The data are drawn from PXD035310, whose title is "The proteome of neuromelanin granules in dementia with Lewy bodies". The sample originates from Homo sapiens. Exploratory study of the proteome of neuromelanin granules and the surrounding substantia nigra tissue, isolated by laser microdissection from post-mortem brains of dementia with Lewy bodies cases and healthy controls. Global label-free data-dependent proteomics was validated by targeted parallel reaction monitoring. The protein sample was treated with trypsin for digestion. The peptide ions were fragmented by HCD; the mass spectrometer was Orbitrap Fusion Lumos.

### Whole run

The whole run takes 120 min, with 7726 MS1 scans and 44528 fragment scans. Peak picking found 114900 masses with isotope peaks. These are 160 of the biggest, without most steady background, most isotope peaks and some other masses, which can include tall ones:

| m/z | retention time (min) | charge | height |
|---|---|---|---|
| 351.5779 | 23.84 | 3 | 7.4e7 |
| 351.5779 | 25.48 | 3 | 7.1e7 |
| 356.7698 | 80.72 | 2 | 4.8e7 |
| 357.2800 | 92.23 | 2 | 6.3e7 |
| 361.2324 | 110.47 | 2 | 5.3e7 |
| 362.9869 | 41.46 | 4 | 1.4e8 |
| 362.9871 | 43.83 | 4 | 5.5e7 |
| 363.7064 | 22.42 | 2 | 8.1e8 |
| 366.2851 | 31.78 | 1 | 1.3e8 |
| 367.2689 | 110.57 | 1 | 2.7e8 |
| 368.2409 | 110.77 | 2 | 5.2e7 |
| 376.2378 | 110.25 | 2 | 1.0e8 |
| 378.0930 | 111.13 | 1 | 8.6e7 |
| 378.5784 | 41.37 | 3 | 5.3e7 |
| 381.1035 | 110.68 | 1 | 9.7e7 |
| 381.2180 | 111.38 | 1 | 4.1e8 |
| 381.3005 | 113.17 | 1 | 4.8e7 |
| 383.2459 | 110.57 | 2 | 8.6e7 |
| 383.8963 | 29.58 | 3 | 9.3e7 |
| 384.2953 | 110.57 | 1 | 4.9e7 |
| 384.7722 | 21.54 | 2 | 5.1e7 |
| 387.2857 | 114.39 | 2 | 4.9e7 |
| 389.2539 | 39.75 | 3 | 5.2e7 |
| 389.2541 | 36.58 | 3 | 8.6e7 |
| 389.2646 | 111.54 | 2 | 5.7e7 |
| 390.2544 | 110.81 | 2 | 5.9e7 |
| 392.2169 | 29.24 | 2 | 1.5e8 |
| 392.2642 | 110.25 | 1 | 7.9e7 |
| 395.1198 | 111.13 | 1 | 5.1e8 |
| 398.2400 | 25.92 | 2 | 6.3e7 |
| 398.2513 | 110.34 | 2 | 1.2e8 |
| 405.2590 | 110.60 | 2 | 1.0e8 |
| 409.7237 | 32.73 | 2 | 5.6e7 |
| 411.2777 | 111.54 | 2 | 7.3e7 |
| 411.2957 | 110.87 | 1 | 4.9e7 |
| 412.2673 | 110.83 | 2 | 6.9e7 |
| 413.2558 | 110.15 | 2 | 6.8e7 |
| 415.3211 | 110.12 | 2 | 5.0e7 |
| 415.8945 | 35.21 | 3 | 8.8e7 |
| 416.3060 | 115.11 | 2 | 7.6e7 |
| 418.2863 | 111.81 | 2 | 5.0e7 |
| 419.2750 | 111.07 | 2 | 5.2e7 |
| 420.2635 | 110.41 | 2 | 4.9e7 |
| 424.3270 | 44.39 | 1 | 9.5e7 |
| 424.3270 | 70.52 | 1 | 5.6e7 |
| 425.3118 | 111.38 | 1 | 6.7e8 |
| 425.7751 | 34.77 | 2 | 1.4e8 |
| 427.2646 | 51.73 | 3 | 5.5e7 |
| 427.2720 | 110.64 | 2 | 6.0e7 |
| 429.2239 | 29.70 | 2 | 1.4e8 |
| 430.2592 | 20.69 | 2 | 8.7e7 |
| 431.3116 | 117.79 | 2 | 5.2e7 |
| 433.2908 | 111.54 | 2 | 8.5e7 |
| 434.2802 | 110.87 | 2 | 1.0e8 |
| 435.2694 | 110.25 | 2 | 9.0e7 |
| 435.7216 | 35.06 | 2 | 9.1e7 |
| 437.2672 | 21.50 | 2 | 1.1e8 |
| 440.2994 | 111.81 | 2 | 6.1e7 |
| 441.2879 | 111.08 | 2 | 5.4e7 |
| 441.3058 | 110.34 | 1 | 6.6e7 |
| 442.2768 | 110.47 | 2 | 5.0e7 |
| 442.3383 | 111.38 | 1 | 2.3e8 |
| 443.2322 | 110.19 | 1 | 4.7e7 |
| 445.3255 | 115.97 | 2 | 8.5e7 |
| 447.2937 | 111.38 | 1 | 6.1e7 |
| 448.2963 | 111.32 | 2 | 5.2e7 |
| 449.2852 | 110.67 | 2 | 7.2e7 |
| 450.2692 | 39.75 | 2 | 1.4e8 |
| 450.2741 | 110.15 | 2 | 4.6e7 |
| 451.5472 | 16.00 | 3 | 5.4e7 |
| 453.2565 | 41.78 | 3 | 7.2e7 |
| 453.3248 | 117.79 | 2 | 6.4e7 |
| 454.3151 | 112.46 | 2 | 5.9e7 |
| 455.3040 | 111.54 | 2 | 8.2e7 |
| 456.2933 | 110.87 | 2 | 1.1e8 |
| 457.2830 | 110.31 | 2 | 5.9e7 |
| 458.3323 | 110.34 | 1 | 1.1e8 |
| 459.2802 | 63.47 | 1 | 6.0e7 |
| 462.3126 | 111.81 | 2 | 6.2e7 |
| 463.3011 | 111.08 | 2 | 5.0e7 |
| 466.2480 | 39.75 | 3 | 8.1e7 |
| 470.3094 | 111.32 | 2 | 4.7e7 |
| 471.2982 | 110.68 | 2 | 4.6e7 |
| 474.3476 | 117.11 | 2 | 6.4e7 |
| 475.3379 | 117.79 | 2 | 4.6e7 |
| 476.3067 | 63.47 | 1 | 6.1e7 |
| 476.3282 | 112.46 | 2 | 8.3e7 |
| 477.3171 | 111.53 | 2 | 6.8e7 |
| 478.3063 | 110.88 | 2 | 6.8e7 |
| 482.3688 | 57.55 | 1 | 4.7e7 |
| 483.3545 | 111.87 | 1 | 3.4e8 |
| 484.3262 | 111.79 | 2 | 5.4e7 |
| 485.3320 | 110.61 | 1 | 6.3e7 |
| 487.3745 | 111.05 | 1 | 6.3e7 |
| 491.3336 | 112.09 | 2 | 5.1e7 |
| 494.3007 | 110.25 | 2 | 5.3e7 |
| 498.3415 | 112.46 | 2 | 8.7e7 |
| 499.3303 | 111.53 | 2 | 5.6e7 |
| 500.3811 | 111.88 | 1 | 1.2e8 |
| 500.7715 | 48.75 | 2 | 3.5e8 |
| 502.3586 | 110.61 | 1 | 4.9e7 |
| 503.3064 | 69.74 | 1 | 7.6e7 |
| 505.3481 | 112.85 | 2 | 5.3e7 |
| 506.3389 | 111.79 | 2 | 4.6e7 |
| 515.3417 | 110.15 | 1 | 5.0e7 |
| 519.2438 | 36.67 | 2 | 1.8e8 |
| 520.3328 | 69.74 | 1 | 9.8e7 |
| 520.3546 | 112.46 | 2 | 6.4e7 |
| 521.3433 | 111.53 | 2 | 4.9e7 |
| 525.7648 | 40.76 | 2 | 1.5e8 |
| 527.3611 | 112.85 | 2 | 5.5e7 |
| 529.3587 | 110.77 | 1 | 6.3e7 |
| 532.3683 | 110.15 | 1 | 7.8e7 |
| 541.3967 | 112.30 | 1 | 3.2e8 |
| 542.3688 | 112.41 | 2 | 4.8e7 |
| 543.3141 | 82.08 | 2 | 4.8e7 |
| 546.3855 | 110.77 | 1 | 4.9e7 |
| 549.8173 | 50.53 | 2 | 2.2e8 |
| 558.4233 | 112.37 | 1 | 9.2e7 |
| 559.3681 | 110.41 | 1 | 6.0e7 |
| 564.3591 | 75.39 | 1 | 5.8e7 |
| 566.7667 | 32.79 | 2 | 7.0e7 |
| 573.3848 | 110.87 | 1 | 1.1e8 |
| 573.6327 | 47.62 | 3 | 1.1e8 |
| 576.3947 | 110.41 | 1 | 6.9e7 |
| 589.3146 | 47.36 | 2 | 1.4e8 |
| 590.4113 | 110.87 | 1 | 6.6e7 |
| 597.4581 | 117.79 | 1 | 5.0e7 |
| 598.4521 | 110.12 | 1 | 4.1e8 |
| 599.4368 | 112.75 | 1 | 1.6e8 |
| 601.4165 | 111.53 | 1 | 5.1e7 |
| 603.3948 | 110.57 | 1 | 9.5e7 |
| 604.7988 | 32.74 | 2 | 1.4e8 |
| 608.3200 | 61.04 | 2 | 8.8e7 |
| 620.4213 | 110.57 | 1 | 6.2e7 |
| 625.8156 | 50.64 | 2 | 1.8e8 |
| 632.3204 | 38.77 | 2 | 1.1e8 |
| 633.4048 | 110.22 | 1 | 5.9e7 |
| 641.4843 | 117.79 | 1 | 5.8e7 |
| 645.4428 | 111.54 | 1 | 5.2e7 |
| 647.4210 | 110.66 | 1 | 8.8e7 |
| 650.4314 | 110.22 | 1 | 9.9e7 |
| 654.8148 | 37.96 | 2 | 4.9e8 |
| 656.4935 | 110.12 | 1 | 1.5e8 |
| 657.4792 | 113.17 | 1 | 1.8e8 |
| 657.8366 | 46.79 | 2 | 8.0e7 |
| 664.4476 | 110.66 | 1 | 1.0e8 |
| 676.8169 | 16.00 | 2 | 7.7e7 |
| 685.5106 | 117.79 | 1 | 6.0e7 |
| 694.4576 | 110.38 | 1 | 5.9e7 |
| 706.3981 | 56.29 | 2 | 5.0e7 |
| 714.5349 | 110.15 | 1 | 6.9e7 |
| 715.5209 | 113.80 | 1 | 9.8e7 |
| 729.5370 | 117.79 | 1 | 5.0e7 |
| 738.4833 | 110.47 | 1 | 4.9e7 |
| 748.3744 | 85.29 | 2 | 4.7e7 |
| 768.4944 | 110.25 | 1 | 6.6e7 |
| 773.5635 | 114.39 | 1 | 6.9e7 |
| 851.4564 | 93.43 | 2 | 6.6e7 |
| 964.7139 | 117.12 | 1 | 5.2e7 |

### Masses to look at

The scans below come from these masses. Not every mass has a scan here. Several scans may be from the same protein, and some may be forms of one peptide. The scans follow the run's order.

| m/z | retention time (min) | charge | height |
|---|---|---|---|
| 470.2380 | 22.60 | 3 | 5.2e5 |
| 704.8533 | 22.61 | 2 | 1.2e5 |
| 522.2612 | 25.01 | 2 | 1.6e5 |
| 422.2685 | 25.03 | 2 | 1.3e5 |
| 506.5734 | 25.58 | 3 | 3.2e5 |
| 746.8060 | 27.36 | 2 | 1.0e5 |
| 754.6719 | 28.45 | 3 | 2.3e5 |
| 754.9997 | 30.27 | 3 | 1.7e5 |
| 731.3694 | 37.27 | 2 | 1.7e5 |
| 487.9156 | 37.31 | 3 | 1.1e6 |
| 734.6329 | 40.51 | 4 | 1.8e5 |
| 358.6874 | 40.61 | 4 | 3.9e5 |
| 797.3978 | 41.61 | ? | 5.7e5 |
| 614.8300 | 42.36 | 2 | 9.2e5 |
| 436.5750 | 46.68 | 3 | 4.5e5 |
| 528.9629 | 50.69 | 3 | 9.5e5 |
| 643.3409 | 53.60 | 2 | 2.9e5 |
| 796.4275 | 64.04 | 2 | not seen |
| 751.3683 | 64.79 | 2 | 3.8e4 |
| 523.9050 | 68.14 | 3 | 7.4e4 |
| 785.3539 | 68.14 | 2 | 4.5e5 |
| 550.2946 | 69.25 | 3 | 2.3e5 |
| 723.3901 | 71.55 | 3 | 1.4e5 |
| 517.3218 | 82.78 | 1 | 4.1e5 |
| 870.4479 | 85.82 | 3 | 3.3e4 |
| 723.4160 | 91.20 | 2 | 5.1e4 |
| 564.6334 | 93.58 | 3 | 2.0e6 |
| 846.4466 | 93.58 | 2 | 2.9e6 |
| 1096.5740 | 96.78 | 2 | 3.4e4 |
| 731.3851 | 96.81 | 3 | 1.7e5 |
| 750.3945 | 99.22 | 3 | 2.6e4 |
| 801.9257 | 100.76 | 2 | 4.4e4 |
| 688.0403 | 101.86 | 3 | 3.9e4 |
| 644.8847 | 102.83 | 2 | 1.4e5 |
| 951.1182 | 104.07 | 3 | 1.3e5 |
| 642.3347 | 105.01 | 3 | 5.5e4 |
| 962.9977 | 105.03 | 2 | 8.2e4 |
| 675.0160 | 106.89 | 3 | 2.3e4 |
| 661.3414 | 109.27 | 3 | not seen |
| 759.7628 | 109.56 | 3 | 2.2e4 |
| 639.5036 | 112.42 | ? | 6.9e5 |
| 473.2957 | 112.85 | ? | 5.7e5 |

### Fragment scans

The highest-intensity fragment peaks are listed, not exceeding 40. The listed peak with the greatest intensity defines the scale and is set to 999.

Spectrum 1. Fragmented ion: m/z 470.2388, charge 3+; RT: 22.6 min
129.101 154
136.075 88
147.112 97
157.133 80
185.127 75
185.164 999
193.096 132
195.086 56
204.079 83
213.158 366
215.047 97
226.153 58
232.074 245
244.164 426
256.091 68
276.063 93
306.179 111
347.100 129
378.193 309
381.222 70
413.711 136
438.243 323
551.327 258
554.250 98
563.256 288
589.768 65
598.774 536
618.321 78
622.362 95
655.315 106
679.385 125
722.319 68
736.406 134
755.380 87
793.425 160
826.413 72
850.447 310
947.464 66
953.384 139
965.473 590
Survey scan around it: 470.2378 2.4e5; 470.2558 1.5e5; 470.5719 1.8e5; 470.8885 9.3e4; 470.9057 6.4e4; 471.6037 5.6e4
Potential peptides:
  VIAC(cam)DGGGGALGHPK | 99%
What each peak is:
mz,ion
129.101,y1-H2O
147.112,y1
157.133,int(IA-CO)
185.127,int(IA)
185.164,a2
195.086,int(GH)
204.079,int(AC(cam)-CO)
213.158,b2
226.153,y2-H2O
232.074,int(AC(cam))
244.164,y2
276.063,int(C(cam)D)
347.100,int(AC(cam)D)
381.222,y3
438.243,y4
551.327,y5
554.250,y12-H2O++
563.256,y12++
589.768,y13-H2O++
598.774,y13++
622.362,y6
655.315,y14++
679.385,y7
736.406,y8
793.425,y9
850.447,y10
947.464,y11-H2O
965.473,y11

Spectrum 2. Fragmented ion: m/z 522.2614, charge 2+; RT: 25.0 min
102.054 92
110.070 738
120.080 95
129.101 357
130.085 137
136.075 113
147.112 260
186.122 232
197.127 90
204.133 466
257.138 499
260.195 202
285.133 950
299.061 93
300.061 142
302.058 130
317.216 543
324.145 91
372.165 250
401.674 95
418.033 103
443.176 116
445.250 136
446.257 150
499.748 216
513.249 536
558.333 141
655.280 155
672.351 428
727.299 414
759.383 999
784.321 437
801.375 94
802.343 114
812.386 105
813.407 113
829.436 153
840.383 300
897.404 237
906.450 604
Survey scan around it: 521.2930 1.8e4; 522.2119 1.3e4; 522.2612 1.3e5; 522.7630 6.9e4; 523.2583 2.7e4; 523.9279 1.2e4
Potential peptides:
  HFSPEE(cam)LK | 40%
  HFSPE(cam)ELK | 35%
What each peak is, assuming the first:
mz,ion
102.054,E immonium
110.070,H immonium
120.080,F immonium
129.101,y1-H2O
130.085,y1-NH3
147.112,y1
257.138,a2
260.195,y2
285.133,b2
372.165,b3
446.257,y3
513.249,precursor-H2O++
672.351,y5
759.383,y6
784.321,b6
897.404,b7
906.450,y7

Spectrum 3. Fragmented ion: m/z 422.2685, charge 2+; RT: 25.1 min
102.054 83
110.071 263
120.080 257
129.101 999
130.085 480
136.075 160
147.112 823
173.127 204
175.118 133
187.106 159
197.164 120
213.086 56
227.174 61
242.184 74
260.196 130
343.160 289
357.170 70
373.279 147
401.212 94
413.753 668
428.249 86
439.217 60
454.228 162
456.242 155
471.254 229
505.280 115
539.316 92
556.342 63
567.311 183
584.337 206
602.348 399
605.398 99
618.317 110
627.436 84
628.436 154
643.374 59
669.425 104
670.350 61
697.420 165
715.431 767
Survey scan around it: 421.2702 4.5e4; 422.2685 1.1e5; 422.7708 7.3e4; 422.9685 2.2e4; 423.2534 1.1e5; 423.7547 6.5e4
Potential peptides:
  KLNDLIK | 98%
What each peak is:
mz,ion
129.101,y1-H2O
130.085,y1-NH3
147.112,y1
227.174,int(LI)
242.184,b2
260.196,y2
343.160,int(LND)
373.279,y3
413.753,precursor-NH3++
454.228,b4-NH3
456.242,int(LNDL)
471.254,b4
556.342,a5
567.311,b5-NH3
584.337,b5
602.348,y5
669.425,a6
697.420,b6
715.431,y6

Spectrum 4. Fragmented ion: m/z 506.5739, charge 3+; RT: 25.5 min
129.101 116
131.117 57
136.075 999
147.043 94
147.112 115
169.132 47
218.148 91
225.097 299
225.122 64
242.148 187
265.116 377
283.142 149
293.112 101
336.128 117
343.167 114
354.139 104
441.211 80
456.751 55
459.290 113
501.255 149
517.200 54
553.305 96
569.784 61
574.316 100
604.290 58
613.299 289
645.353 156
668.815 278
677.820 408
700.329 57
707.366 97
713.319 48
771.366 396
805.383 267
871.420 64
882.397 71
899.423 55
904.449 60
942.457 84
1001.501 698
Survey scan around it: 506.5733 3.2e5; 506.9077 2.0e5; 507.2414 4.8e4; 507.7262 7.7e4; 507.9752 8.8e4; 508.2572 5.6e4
Potential peptides:
  YESHPVC(cam)ADLQAK | 99%
What each peak is:
mz,ion
129.101,y1-H2O
136.075,Y immonium
147.112,y1
218.148,y2
225.097,int(SH)
242.148,int(LQ)
265.116,a2
293.112,b2
336.128,int(ESH-H2O)
354.139,int(ESH)
459.290,y4
501.255,y9++
517.200,b4
569.784,y10++
574.316,y5
604.290,y11-H2O++
613.299,y11++
645.353,y6
668.815,y12-H2O++
677.820,y12++
713.319,b6
805.383,y7
904.449,y8
1001.501,y9

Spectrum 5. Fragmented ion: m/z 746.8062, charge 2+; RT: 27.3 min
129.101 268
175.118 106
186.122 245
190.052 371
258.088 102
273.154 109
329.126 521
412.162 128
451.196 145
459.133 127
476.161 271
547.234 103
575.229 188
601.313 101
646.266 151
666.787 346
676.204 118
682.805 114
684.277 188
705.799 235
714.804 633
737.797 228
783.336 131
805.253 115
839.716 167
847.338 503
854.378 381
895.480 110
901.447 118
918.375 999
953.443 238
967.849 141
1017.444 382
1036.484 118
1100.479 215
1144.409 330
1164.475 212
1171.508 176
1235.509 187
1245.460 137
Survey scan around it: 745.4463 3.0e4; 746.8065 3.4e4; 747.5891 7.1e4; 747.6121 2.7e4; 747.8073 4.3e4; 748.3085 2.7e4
Potential peptides:
  C(cam)PAM(ox)VAYC(cam)M(ox)TTR | 99%
What each peak is:
mz,ion
175.118,y1
258.088,b2
329.126,b3
412.162,b4-CH4SO
476.161,b4
547.234,a5
575.229,b5
646.266,b6
666.787,y11++
684.277,y5
714.804,precursor-CH4SO++
737.797,precursor-H2O++
783.336,y6-CH4SO
847.338,y6
854.378,y7-CH4SO
918.375,y7
953.443,y8-CH4SO
1017.444,y8
1100.479,y9-CH4SO
1164.475,y9
1235.509,y10

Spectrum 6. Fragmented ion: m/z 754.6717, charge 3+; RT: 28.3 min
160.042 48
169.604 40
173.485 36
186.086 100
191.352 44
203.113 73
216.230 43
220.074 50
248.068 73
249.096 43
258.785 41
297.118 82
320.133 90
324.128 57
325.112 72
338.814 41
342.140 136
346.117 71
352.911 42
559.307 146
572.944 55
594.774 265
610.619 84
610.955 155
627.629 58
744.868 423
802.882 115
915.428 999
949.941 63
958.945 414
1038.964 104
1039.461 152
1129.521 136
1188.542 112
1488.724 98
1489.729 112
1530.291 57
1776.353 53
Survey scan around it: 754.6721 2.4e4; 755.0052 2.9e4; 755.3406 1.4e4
Potential peptides:
  ANC(cam)SPEDPC(cam)QETVSKPEVSK | 90%
What each peak is:
mz,ion
186.086,b2
220.074,int(C(cam)S-CO)
248.068,int(C(cam)S)
346.117,b3
559.307,y5
744.868,y13++
915.428,y16++
949.941,y17-H2O++
958.945,y17++
1038.964,y18++
1039.461,y18++ isotope
1488.724,y13
1489.729,y13 isotope

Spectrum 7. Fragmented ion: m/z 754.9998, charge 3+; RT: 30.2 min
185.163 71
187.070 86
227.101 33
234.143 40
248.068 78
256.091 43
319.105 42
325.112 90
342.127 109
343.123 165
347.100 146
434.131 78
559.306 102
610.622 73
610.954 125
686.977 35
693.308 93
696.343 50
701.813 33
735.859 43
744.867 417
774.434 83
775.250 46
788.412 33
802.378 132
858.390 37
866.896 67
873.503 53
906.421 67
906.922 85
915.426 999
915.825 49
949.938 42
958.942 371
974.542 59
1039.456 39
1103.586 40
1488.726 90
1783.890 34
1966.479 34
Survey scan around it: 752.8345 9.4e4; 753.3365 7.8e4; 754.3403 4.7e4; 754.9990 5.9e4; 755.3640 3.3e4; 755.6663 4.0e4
Relative to scan 6, this peptide measures about 0.98 Da heavier. The peaks in common include that scan's y5, y13, y13++, y16++ and y17++. Moved by the same mass: scan 6's b2 to 187.070, b3 to 347.100.
Potential peptides:
  AN(deam)C(cam)SPEDPC(cam)QETVSKPEVSK | 98%
What each peak is:
mz,ion
187.070,b2
227.101,int(PE)
234.143,y2
248.068,int(C(cam)S)
319.105,a3
342.127,int(PED)
347.100,b3
434.131,b4
559.306,y5
696.343,y12++
735.859,y13-H2O++
744.867,y13++
774.434,y7
775.250,b7
802.378,y14++
858.390,y15-NH3++
866.896,y15++
873.503,y8
906.421,y16-H2O++
906.922,y16-NH3++
915.426,y16++
949.938,y17-H2O++
958.942,y17++
974.542,y9
1103.586,y10
1488.726,y13

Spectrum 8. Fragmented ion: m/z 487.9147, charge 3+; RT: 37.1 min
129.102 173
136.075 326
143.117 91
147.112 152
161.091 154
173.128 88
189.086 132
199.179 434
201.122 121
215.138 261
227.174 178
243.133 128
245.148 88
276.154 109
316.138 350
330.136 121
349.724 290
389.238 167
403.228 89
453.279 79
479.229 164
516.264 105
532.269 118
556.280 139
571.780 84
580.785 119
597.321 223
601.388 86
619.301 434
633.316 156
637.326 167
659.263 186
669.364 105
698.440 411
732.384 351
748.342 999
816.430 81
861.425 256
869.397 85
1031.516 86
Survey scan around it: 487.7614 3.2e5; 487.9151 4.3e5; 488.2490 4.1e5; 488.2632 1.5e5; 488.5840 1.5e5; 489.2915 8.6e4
Potential peptides:
  TSLENTFIHNTGK | 99%
What each peak is:
mz,ion
129.102,y1-H2O
147.112,y1
161.091,a2
189.086,b2
516.264,y9++
556.280,y5
571.780,y10-H2O++
580.785,y10++
637.326,y11++
669.364,y6
816.430,y7
1031.516,y9

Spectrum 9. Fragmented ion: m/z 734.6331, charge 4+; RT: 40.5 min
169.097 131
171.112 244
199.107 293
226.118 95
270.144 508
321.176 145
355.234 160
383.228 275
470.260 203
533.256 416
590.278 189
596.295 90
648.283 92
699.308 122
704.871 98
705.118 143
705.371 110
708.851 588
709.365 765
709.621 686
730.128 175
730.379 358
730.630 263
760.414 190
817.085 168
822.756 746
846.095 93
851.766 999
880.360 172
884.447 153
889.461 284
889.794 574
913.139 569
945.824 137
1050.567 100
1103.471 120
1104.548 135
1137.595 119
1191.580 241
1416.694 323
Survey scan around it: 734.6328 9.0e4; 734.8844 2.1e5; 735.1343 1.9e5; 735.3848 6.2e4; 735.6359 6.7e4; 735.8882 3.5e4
Potential peptides:
  TPALSPQRPLTTQQPQSGTLK(cam)DPDSSK | 25%
What each peak is:
mz,ion
169.097,int(PA)
171.112,a2
199.107,b2
226.118,int(PQ)
270.144,b3
321.176,y3
355.234,a4
383.228,b4
470.260,b5
533.256,y5
596.295,y11++
648.283,y6
708.851,y13++
709.365,y26++++
709.621,y26++++ isotope
730.128,precursor-H2O++++
730.379,precursor-NH3++++
730.630,precursor-NH3++++ isotope
760.414,b14++
822.756,y22+++
851.766,y23+++
889.461,y24+++
889.794,y24+++ isotope
913.139,y25+++
1104.548,y10
1191.580,y11
1416.694,y13

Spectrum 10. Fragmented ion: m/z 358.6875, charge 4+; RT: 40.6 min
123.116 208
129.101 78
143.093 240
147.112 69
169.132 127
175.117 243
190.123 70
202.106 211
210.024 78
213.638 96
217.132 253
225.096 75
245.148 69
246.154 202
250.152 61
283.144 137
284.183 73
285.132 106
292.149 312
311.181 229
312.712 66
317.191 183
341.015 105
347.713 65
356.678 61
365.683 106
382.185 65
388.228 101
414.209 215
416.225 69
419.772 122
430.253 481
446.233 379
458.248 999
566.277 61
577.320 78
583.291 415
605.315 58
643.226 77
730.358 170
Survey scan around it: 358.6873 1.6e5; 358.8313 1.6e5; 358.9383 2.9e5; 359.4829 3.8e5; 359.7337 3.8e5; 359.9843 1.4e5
Potential peptides:
  (cam)-RPFFPFHSPSR | 55%
What each peak is:
mz,ion
175.117,y1
225.096,int(HS)
283.144,y5-H2O++
285.132,int(FH)
292.149,y5++
311.181,b2
356.678,y6-H2O++
365.683,y6++
382.185,int(PFH)
414.209,y7++
430.253,a3
446.233,y4
458.248,b3
577.320,a4
583.291,y5
605.315,b4
730.358,y6

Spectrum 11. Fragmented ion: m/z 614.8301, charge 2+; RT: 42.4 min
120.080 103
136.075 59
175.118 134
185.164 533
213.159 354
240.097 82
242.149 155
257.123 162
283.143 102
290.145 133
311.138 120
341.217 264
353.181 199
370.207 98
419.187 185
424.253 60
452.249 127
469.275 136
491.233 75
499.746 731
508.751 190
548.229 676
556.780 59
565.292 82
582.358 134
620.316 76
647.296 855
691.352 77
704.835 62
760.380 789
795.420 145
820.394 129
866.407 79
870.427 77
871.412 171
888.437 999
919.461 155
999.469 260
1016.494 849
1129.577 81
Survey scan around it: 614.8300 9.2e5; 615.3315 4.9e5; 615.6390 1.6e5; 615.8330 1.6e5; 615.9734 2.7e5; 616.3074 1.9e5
Potential peptides:
  VLQQLVEEDR | 99%
What each peak is:
mz,ion
175.118,y1
185.164,a2
213.159,b2
242.149,int(LQ)
257.123,int(QQ)
290.145,y2
341.217,b3
370.207,int(LQQ)
419.187,y3
452.249,b4-NH3
469.275,b4
499.746,y8-H2O++
508.751,y8++
548.229,y4
556.780,y9-NH3++
565.292,y9++
582.358,b5
647.296,y5
760.380,y6
870.427,y7-H2O
871.412,y7-NH3
888.437,y7
999.469,y8-NH3
1016.494,y8
1129.577,y9

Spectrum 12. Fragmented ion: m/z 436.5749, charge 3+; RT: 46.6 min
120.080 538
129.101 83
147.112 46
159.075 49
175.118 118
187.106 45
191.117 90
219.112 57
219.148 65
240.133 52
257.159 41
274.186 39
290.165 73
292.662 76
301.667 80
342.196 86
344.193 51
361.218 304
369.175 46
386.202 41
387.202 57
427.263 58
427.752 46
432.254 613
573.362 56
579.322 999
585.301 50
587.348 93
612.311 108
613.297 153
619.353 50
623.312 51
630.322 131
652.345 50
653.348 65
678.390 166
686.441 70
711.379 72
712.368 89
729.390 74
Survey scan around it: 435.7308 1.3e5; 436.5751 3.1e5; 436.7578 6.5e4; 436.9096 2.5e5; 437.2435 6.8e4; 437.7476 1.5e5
Potential peptides:
  QKEPFVFASVR | 99%
What each peak is:
mz,ion
120.080,b2-H2O++
159.075,int(AS)
175.118,y1
187.106,int(SV)
191.117,int(FA-CO)
219.112,int(FA)
240.133,b2-NH3
257.159,b2
274.186,y2
290.165,y5++
344.193,y3-NH3
361.218,y3
369.175,b3-NH3
386.202,b3
432.254,y4
579.322,y5
612.311,b5-H2O
613.297,b5-NH3
630.322,b5
678.390,y6
711.379,b6-H2O
712.368,b6-NH3
729.390,b6

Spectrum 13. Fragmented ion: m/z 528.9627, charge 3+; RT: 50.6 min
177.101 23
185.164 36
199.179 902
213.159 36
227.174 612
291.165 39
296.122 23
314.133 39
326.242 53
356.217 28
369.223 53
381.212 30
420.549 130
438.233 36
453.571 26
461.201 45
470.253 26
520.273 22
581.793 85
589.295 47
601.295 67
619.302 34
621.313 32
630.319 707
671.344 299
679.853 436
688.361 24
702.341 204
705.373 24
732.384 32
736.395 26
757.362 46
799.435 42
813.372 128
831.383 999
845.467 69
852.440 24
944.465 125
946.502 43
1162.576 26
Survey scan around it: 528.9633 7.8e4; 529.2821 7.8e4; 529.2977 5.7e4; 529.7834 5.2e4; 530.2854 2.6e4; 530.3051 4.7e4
Potential peptides:
  LIVPSEFKPTSPNR | 99%
What each peak is:
mz,ion
185.164,int(IV-CO)
199.179,a2
213.159,int(IV)
227.174,b2
296.122,int(PSE-H2O)
314.133,int(PSE)
326.242,b3
420.549,y11+++
453.571,y12+++
461.201,int(PSEF)
581.793,y10++
589.295,int(PSEFK)
621.313,y11-H2O++
630.319,y11++
671.344,y6
679.853,y12++
736.395,y13++
799.435,y7
946.502,y8
1162.576,y10

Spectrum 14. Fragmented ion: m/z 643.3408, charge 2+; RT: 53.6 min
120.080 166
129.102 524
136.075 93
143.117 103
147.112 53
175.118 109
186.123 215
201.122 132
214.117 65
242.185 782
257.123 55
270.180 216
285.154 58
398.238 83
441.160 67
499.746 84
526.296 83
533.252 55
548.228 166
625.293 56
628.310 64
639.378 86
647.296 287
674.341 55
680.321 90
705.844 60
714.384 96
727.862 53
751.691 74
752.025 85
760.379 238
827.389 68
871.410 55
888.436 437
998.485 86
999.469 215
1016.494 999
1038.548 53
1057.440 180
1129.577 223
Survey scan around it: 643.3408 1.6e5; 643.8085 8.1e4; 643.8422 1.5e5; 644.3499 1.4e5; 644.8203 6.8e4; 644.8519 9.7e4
Compared with scan 11, this peptide measures about 57.02 Da heavier. Recurring here: scan 11's y1, y4, y5, y6, y7, y8 and y9. Shifted by that mass: that scan's b2 to 270.180, b3 to 398.238, b4 to 526.296, b5 to 639.378.
Potential peptides:
  (cam)-VLQQLVEEDR | 75%
What each peak is:
mz,ion
129.102,a1
175.118,y1
242.185,a2
257.123,int(QQ)
270.180,b2
398.238,b3
499.746,y8-H2O++
526.296,b4
548.228,y4
639.378,b5
647.296,y5
760.379,y6
871.410,y7-NH3
888.436,y7
998.485,y8-H2O
999.469,y8-NH3
1016.494,y8
1129.577,y9

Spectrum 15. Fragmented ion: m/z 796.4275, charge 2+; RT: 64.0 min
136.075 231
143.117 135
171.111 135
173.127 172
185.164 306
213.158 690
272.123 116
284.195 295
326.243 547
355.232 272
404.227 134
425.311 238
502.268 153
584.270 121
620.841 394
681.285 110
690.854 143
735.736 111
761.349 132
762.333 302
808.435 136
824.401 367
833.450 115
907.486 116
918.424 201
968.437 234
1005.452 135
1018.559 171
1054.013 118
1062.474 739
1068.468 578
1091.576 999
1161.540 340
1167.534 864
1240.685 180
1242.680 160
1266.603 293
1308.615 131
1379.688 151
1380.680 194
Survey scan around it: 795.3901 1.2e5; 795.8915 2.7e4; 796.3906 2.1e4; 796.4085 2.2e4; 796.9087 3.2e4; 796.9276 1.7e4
Potential peptides:
  VLLVVDEPHADWAK | 90%
What each peak is:
mz,ion
185.164,a2
213.158,b2
326.243,b3
404.227,y3
425.311,b4
584.270,y10++
824.401,y7
1068.468,y9
1167.534,y10
1266.603,y11
1379.688,y12
1380.680,y12 isotope

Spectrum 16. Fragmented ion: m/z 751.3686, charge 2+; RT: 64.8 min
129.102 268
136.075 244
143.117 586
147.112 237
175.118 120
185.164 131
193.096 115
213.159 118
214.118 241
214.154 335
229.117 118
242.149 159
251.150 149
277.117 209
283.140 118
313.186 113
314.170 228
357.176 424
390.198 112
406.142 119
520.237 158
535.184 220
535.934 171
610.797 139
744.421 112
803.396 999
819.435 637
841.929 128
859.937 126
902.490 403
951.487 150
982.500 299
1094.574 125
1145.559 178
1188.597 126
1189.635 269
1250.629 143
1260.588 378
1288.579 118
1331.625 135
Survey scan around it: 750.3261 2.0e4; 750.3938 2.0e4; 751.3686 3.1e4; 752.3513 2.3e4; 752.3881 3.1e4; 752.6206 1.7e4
Potential peptides:
  (cam)-LADYYPINSNFK | 80%
What each peak is:
mz,ion
129.102,y1-H2O
136.075,Y immonium
143.117,a1
147.112,y1
214.154,a2
242.149,b2
357.176,b3
520.237,b4
819.435,y7
982.500,y8
1145.559,y9
1260.588,y10
1331.625,y11

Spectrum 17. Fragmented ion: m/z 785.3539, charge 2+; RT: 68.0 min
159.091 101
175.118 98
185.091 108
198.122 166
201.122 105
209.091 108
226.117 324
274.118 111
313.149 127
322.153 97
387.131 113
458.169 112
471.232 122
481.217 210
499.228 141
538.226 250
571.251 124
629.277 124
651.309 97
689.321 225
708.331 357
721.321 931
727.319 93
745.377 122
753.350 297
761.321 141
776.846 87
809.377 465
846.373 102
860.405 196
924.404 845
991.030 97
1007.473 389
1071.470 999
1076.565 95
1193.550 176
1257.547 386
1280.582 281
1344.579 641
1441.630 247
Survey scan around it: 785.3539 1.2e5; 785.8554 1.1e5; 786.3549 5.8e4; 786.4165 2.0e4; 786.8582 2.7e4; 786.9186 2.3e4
Potential peptides:
  (cam)-APSWFDTGLSEM(ox)R | 85%
What each peak is:
mz,ion
159.091,W immonium
175.118,y1
185.091,int(PS)
198.122,a2
201.122,int(LS)
226.117,b2
274.118,int(SW)
313.149,b3
322.153,y2
471.232,a4
481.217,b4-H2O
499.228,b4
538.226,y4
629.277,y10++
651.309,y5
689.321,y12-CH4SO++
708.331,y6
721.321,y12++
745.377,y7-CH4SO
753.350,precursor-CH4SO++
761.321,b6
809.377,y7
860.405,y8-CH4SO
924.404,y8
1007.473,y9-CH4SO
1071.470,y9
1193.550,y10-CH4SO
1257.547,y10
1280.582,y11-CH4SO
1344.579,y11
1441.630,y12

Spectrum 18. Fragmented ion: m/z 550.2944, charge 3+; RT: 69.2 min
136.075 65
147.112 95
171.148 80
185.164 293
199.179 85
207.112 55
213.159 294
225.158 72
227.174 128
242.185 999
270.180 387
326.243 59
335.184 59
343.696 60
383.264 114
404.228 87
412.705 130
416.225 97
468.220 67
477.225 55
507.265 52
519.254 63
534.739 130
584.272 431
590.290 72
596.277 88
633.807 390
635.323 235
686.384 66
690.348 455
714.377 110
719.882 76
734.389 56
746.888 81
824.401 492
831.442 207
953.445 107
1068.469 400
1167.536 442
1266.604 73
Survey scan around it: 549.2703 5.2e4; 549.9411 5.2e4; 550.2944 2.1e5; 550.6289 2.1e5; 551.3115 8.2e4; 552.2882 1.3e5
Compared with scan 15, this peptide measures about 57.02 Da heavier. Recurring here: that scan's y3, y7, y9, y10, y10++ and y11. Moved by the same mass: scan 15's b2 to 270.180, b3 to 383.264.
Potential peptides:
  (cam)-VLLVVDEPHADWAK | 65%
What each peak is:
mz,ion
147.112,y1
185.164,int(LV-CO)
199.179,int(LL-CO)
213.159,int(LV)
227.174,int(LL)
242.185,a2
270.180,b2
326.243,int(LLV)
383.264,b3
404.228,y3
412.705,y7++
468.220,y8-H2O++
477.225,y8++
519.254,y4
534.739,y9++
584.272,y10++
590.290,y5
633.807,y11++
690.348,y12++
746.888,y13++
824.401,y7
953.445,y8
1068.469,y9
1167.536,y10
1266.604,y11

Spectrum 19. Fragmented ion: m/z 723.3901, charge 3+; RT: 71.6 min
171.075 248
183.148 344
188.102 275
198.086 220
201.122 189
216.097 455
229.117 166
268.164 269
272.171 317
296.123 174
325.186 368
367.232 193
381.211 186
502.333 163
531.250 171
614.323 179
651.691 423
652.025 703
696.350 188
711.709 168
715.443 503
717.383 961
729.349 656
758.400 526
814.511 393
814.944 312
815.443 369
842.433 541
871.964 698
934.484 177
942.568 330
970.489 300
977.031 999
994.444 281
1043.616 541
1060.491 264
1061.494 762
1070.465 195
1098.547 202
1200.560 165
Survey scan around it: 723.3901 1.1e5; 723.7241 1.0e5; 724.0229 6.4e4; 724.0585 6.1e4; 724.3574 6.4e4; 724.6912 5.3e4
Potential peptides:
  QSPINIDEDLTQVNVNLKK | 99%
What each peak is:
mz,ion
188.102,a2
198.086,b2-H2O
201.122,int(ID-CO)
216.097,b2
229.117,int(ID)
296.123,b3-NH3
325.186,int(PIN)
502.333,y4
651.691,y17+++
652.025,y17+++ isotope
715.443,y6
717.383,precursor-H2O+++
758.400,y13++
814.511,y7
814.944,y14++
815.443,y14++ isotope
871.964,y15++
942.568,y8
977.031,y17++
994.444,b9-H2O
1043.616,y9

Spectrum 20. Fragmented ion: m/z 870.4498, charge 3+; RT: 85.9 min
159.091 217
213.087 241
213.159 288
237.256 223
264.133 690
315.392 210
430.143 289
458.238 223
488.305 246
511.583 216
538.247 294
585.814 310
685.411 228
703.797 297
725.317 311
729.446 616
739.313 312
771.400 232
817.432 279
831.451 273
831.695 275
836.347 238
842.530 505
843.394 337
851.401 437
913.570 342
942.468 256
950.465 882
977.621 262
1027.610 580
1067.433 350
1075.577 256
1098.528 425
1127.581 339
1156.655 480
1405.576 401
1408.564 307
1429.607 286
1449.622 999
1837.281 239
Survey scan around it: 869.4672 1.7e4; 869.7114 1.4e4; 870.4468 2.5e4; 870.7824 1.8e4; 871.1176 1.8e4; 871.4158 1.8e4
Potential peptides:
  VQHDLNSGVFNNQENAIIQEIVK | 90%
What each peak is:
mz,ion
488.305,y4
729.446,y6
842.530,y7
851.401,b8
913.570,y8
950.465,b9
1027.610,y9
1156.655,y10

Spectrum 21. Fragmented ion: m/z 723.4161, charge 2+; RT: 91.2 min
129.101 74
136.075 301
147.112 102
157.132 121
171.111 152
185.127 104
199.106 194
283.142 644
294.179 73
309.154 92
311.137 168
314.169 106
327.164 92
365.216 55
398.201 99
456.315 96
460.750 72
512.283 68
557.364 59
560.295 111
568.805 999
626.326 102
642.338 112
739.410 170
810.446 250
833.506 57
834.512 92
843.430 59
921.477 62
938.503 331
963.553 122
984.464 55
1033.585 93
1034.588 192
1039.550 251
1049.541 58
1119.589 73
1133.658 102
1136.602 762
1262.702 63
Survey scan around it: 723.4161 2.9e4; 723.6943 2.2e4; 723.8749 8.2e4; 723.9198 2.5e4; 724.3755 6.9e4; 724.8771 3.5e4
Potential peptides:
  ALEVAEYLTPVLK | 99%
What each peak is:
mz,ion
129.101,y1-H2O
136.075,Y immonium
147.112,y1
157.132,a2
185.127,b2
314.169,b3
456.315,y4
557.364,y5
833.506,y7
1033.585,y9

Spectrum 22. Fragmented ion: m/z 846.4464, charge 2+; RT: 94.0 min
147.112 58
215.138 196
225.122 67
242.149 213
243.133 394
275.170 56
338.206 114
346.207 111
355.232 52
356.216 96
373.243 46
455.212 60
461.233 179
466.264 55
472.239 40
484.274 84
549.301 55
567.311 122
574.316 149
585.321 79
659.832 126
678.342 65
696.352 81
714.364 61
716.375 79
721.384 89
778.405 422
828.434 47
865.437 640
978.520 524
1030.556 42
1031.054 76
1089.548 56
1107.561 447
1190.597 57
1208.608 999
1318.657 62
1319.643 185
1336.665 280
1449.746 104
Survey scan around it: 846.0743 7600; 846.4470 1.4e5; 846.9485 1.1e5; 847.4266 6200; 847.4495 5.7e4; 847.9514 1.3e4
Potential peptides:
  ELLQTELSGFLDAQK | 99%
What each peak is:
mz,ion
147.112,y1
215.138,a2
225.122,b2-H2O
242.149,int(LQ)
243.133,b2
275.170,y2
338.206,b3-H2O
346.207,y3
355.232,int(LLQ)
356.216,b3
461.233,y4
466.264,b4-H2O
472.239,int(LQTE)
484.274,b4
567.311,b5-H2O
574.316,y5
585.321,b5
659.832,y12-H2O++
696.352,b6-H2O
714.364,b6
716.375,y13-H2O++
721.384,y6
778.405,y7
865.437,y8
978.520,y9
1089.548,y10-H2O
1107.561,y10
1190.597,y11-H2O
1208.608,y11
1318.657,y12-H2O
1319.643,y12-NH3
1336.665,y12
1449.746,y13

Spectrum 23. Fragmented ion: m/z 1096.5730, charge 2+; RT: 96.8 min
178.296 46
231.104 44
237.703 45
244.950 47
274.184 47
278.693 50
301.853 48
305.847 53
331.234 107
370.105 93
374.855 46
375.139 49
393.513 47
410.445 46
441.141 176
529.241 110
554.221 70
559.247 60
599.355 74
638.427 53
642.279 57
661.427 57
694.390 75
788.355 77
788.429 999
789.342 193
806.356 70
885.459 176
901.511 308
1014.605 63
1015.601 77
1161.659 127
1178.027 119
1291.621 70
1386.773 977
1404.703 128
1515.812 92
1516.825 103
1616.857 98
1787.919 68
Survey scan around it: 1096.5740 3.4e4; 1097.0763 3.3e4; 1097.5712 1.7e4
Potential peptides:
  LGYAGNTEPQFIIPSC(cam)IAIK | 90%
What each peak is:
mz,ion
331.234,y3
529.241,int(PSC(cam)IA)
559.247,b6-NH3
788.355,b8-H2O
788.429,y7
789.342,b8-NH3
806.356,b8
885.459,y16-H2O++
901.511,y8
1161.659,y10
1291.621,b12
1386.773,y12
1404.703,b13
1515.812,y13
1516.825,y13 isotope
1616.857,y14
1787.919,y16

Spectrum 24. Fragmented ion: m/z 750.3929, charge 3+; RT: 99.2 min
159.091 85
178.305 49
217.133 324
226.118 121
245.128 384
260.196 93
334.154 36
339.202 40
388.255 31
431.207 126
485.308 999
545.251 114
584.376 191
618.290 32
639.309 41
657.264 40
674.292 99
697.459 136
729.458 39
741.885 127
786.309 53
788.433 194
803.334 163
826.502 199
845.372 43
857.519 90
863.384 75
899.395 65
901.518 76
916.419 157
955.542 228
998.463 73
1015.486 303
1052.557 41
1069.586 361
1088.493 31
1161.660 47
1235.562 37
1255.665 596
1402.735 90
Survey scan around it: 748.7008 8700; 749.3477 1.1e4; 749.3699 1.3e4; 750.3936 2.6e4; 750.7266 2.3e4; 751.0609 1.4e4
Potential peptides:
  (cam)-LGYAGNTEPQFIIPSC(cam)IAIK | 35%
What each peak is:
mz,ion
260.196,y2
788.433,y7
845.372,b8-H2O
863.384,b8
901.518,y8
1088.493,b10
1161.660,y10
1235.562,b11

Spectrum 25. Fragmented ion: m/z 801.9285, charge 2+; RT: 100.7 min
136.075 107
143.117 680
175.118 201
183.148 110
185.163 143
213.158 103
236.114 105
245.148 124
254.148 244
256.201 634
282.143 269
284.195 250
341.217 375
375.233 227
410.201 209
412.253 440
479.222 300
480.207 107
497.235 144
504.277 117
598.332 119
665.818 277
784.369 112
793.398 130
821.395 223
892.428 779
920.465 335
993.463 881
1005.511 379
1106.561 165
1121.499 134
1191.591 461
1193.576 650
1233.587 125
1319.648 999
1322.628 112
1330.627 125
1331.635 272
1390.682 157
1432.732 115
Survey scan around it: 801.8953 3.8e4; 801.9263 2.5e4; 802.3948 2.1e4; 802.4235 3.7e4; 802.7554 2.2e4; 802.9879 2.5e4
Potential peptides:
  (cam)-ILGAWLAEETSSLR | 85%
What each peak is:
mz,ion
143.117,a1
175.118,y1
256.201,a2
284.195,b2
341.217,b3
375.233,y3
412.253,b4
598.332,b5
821.395,y7
892.428,y8
1005.511,y9
1191.591,y10
1319.648,y12
1432.732,y13

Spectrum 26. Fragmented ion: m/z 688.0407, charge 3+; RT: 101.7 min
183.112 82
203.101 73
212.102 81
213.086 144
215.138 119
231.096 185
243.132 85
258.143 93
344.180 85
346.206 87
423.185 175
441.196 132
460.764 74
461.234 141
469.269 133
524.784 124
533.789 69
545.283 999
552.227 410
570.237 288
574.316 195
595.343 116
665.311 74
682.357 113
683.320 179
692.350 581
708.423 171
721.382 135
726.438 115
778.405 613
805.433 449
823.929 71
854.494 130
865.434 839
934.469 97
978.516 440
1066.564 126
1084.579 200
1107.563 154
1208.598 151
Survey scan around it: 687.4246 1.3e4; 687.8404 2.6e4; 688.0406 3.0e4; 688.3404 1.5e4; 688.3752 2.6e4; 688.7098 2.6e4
Relative to scan 22, this peptide measures about 370.22 Da heavier. Recurring here: scan 22's y4, y5, y6, y7, y8, y9, y10 and y11. Shifted by that mass: scan 22's b3 to 726.438 (b6 here), b4 to 854.494 (b7 here), b6 to 1084.579 (b9 here).
Potential peptides:
  ELKELLQTELSGFLDAQK | 99%
What each peak is:
mz,ion
203.101,int(TE-CO)
213.086,int(TE-H2O)
215.138,a2
231.096,int(TE)
243.132,b2
258.143,y2-NH3
344.180,int(TEL)
346.206,y3
461.234,y4
469.269,b8-H2O++
533.789,b9-H2O++
545.283,y10-H2O++
574.316,y5
595.343,b5-H2O
682.357,precursor-NH3+++
708.423,b6-H2O
721.382,y6
726.438,b6
778.405,y7
854.494,b7
865.434,y8
978.516,y9
1066.564,b9-H2O
1084.579,b9
1107.563,y10
1208.598,y11

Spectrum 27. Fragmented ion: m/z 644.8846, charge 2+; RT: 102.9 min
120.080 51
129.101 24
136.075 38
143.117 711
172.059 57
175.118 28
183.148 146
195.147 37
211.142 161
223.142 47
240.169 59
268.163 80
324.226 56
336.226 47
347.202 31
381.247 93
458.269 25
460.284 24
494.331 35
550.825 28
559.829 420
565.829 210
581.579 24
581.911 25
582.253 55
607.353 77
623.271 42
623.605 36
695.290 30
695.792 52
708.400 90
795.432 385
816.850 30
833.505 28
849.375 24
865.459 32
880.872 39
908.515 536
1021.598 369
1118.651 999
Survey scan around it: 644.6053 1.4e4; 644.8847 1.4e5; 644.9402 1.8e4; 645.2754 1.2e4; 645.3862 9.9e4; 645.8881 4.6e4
Potential peptides:
  (cam)-IPILSTFLTAR | 85%
What each peak is:
mz,ion
120.080,F immonium
143.117,a1
175.118,y1
183.148,int(PI-CO)
211.142,int(PI)
240.169,a2
268.163,b2
324.226,int(PIL)
347.202,y3
381.247,b3
460.284,y4
494.331,b4
550.825,y10-H2O++
559.829,y10++
607.353,y5
708.400,y6
795.432,y7
908.515,y8
1021.598,y9
1118.651,y10

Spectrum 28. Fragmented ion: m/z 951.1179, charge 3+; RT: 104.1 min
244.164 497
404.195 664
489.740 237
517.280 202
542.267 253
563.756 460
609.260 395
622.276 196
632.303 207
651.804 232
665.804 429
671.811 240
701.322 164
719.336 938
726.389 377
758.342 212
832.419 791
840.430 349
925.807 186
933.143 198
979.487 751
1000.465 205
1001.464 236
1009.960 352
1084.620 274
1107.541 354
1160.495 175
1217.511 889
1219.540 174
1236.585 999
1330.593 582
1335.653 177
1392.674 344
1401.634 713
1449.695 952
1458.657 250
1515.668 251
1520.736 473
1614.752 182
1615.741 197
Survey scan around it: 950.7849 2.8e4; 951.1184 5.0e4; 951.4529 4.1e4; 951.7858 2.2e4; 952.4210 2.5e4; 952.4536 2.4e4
Potential peptides: not identified

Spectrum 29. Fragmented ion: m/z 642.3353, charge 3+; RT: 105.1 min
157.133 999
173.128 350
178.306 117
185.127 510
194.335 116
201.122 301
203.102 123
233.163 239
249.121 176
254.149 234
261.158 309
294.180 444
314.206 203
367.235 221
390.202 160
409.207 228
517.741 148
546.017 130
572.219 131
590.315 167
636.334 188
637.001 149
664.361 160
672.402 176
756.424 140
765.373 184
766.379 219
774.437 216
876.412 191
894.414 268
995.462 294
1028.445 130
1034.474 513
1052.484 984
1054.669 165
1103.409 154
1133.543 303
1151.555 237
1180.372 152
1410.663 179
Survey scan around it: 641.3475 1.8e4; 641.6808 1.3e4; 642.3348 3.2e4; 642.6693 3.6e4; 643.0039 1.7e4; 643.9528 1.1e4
Potential peptides:
  ALSILFEVGTEENLDFK | 99%
What each peak is:
mz,ion
157.133,a2
173.128,int(LS-CO)
185.127,b2
201.122,int(LS)
233.163,int(LF-CO)
254.149,b3-H2O
261.158,int(LF)
294.180,y2
314.206,int(LSI)
367.235,b4-H2O
390.202,int(LFE)
409.207,y3
517.741,y9-H2O++
636.334,y5
756.424,b7-H2O
765.373,y6
774.437,b7
876.412,y7-H2O
894.414,y7
995.462,y8
1034.474,y9-H2O
1052.484,y9
1133.543,y10-H2O
1151.555,y10

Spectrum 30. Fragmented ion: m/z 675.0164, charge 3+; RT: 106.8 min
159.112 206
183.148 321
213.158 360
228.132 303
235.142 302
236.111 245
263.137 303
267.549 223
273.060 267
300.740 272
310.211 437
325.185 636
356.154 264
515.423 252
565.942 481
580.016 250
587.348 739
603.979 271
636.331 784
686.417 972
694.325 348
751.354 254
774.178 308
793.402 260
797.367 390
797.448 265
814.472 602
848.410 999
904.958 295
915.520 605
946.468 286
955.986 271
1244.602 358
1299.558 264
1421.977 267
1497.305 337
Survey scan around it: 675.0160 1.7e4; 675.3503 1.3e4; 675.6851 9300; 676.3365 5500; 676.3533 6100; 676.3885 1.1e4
Potential peptides:
  (pyro)-QSPINIDEDLTQVNVNLK | 90%
What each peak is:
mz,ion
325.185,int(PIN)
587.348,y5
636.331,b6
686.417,y6
751.354,b7
797.448,y7-NH3
814.472,y7
915.520,y8

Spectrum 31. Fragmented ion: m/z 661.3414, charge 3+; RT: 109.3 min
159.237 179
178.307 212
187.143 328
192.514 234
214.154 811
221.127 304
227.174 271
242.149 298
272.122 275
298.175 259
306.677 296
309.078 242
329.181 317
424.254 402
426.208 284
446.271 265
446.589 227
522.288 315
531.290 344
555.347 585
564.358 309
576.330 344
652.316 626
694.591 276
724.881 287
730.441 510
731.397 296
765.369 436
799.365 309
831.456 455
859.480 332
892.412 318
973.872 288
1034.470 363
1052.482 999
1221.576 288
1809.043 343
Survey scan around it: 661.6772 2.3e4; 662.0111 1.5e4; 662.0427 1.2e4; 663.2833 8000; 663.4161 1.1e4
Potential peptides:
  (cam)-ALSILFEVGTEENLDFK | 40%
What each peak is:
mz,ion
214.154,a2
242.149,b2
329.181,b3
424.254,b4-H2O
522.288,y4
555.347,b5
765.369,y6
831.456,b7
1034.470,y9-H2O
1052.482,y9

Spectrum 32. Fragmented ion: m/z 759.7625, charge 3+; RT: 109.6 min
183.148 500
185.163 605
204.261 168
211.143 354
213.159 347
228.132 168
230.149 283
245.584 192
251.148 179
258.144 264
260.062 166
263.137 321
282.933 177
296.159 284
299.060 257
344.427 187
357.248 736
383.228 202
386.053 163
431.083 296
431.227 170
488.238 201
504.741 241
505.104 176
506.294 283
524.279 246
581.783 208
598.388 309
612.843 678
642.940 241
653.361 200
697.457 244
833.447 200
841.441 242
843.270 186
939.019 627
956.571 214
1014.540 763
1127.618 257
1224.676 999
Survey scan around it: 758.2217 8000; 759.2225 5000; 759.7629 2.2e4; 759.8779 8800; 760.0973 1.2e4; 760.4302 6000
Potential peptides:
  VISTPPTPIFPISDDVGAIPIK | 90%
What each peak is:
mz,ion
183.148,int(PI-CO)
185.163,a2
211.143,int(PI)
213.159,b2
228.132,int(VGA)
296.159,int(TPP)
357.248,y3
383.228,b4-H2O
506.294,int(PPTPI)
598.388,y6
612.843,y12++
653.361,int(PPTPIF)
697.457,y7
833.447,y16-NH3++
939.019,y18++
1014.540,y10
1127.618,y11
1224.676,y12

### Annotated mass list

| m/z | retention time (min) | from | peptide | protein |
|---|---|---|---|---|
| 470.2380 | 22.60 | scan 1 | VIAC(cam)DGGGGALGHPK | NDUFS6 |
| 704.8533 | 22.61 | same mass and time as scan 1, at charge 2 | VIAC(cam)DGGGGALGHPK | NDUFS6 |
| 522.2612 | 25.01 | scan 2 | HFSPEE(cam)LK (only a guess) | CRYAB, if the peptide is right |
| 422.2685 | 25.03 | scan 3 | KLNDLIK | EHD1 (or a close relative) |
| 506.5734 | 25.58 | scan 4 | YESHPVC(cam)ADLQAK | CHCHD3 |
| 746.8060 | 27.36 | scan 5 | C(cam)PAM(ox)VAYC(cam)M(ox)TTR | LYNX1 |
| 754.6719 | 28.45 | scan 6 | ANC(cam)SPEDPC(cam)QETVSKPEVSK | PRRT2 |
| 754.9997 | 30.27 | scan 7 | AN(deam)C(cam)SPEDPC(cam)QETVSKPEVSK | PRRT2 |
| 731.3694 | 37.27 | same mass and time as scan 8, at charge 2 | TSLENTFIHNTGK | PTPRZ1 |
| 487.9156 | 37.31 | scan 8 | TSLENTFIHNTGK | PTPRZ1 |
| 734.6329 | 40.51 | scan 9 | TPALSPQRPLTTQQPQSGTLK(cam)DPDSSK (only a guess) | SYN2, if the peptide is right |
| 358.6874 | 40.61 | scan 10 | (cam)-RPFFPFHSPSR (uncertain) | CRYAB, if the peptide is right |
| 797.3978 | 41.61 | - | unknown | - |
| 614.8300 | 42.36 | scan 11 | VLQQLVEEDR | PRRT2 |
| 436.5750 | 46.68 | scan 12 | QKEPFVFASVR | NCDN |
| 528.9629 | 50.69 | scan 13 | LIVPSEFKPTSPNR | SLC4A4 |
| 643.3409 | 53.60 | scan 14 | (cam)-VLQQLVEEDR (uncertain) | PRRT2, if the peptide is right |
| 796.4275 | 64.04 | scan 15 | VLLVVDEPHADWAK | SYN2 |
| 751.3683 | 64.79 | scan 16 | (cam)-LADYYPINSNFK (uncertain) | SLC4A4, if the peptide is right |
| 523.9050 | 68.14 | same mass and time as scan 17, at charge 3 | (cam)-APSWFDTGLSEM(ox)R | CRYAB |
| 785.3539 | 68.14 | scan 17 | (cam)-APSWFDTGLSEM(ox)R | CRYAB |
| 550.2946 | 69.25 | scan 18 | (cam)-VLLVVDEPHADWAK (uncertain) | SYN2, if the peptide is right |
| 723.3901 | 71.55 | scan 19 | QSPINIDEDLTQVNVNLKK | PTPRZ1 |
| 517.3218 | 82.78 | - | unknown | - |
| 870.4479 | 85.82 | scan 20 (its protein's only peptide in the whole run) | VQHDLNSGVFNNQENAIIQEIVK | HCN2 (rests on one peptide) |
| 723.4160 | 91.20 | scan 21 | ALEVAEYLTPVLK | ATG3 |
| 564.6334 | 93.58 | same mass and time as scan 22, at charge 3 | ELLQTELSGFLDAQK | S100A1 |
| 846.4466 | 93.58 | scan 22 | ELLQTELSGFLDAQK | S100A1 |
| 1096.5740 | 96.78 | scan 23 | LGYAGNTEPQFIIPSC(cam)IAIK | ACTR3 |
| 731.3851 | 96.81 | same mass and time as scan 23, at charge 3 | LGYAGNTEPQFIIPSC(cam)IAIK | ACTR3 |
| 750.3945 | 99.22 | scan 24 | (cam)-LGYAGNTEPQFIIPSC(cam)IAIK (only a guess) | ACTR3, if the peptide is right |
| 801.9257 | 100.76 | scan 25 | (cam)-ILGAWLAEETSSLR | NCDN |
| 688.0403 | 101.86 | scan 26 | ELKELLQTELSGFLDAQK | S100A1 |
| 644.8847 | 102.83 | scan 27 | (cam)-IPILSTFLTAR | NCDN |
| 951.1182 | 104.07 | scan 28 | unknown | - |
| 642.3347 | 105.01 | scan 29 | ALSILFEVGTEENLDFK | PTPRZ1 |
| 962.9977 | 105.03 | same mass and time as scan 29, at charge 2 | ALSILFEVGTEENLDFK | PTPRZ1 |
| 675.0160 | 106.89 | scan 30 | (pyro)-QSPINIDEDLTQVNVNLK | PTPRZ1 |
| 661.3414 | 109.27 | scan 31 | (cam)-ALSILFEVGTEENLDFK (only a guess) | PTPRZ1, if the peptide is right |
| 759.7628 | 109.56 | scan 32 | VISTPPTPIFPISDDVGAIPIK | PTPRZ1 |
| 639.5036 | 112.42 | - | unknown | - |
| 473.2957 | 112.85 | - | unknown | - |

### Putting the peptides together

- Scans 6, 7 and 11: 2 peptides of Proline-rich transmembrane protein 2 (PRRT2, Q7Z6L0). These scans cover residues 97-116 and 218-227 of its 340 residues. Scan 14 may belong here too.
- Scans 8, 19, 29, 30 and 32: 5 peptides of Receptor-type tyrosine-protein phosphatase zeta (PTPRZ1, P23471). These scans cover residues 61-79, 88-100, 178-194 and 1681-1702 of its 2315 residues. Scan 31 may belong here too.
- Scans 12, 25 and 27: 3 peptides of Neurochondrin (NCDN, Q9UBB6). These scans cover residues 130-140 and 387-411 of its 729 residues.
- Scans 22 and 26: 2 peptides of Protein S100-A1 (S100A1, P23297). These scans cover residues 33-50 of its 94 residues.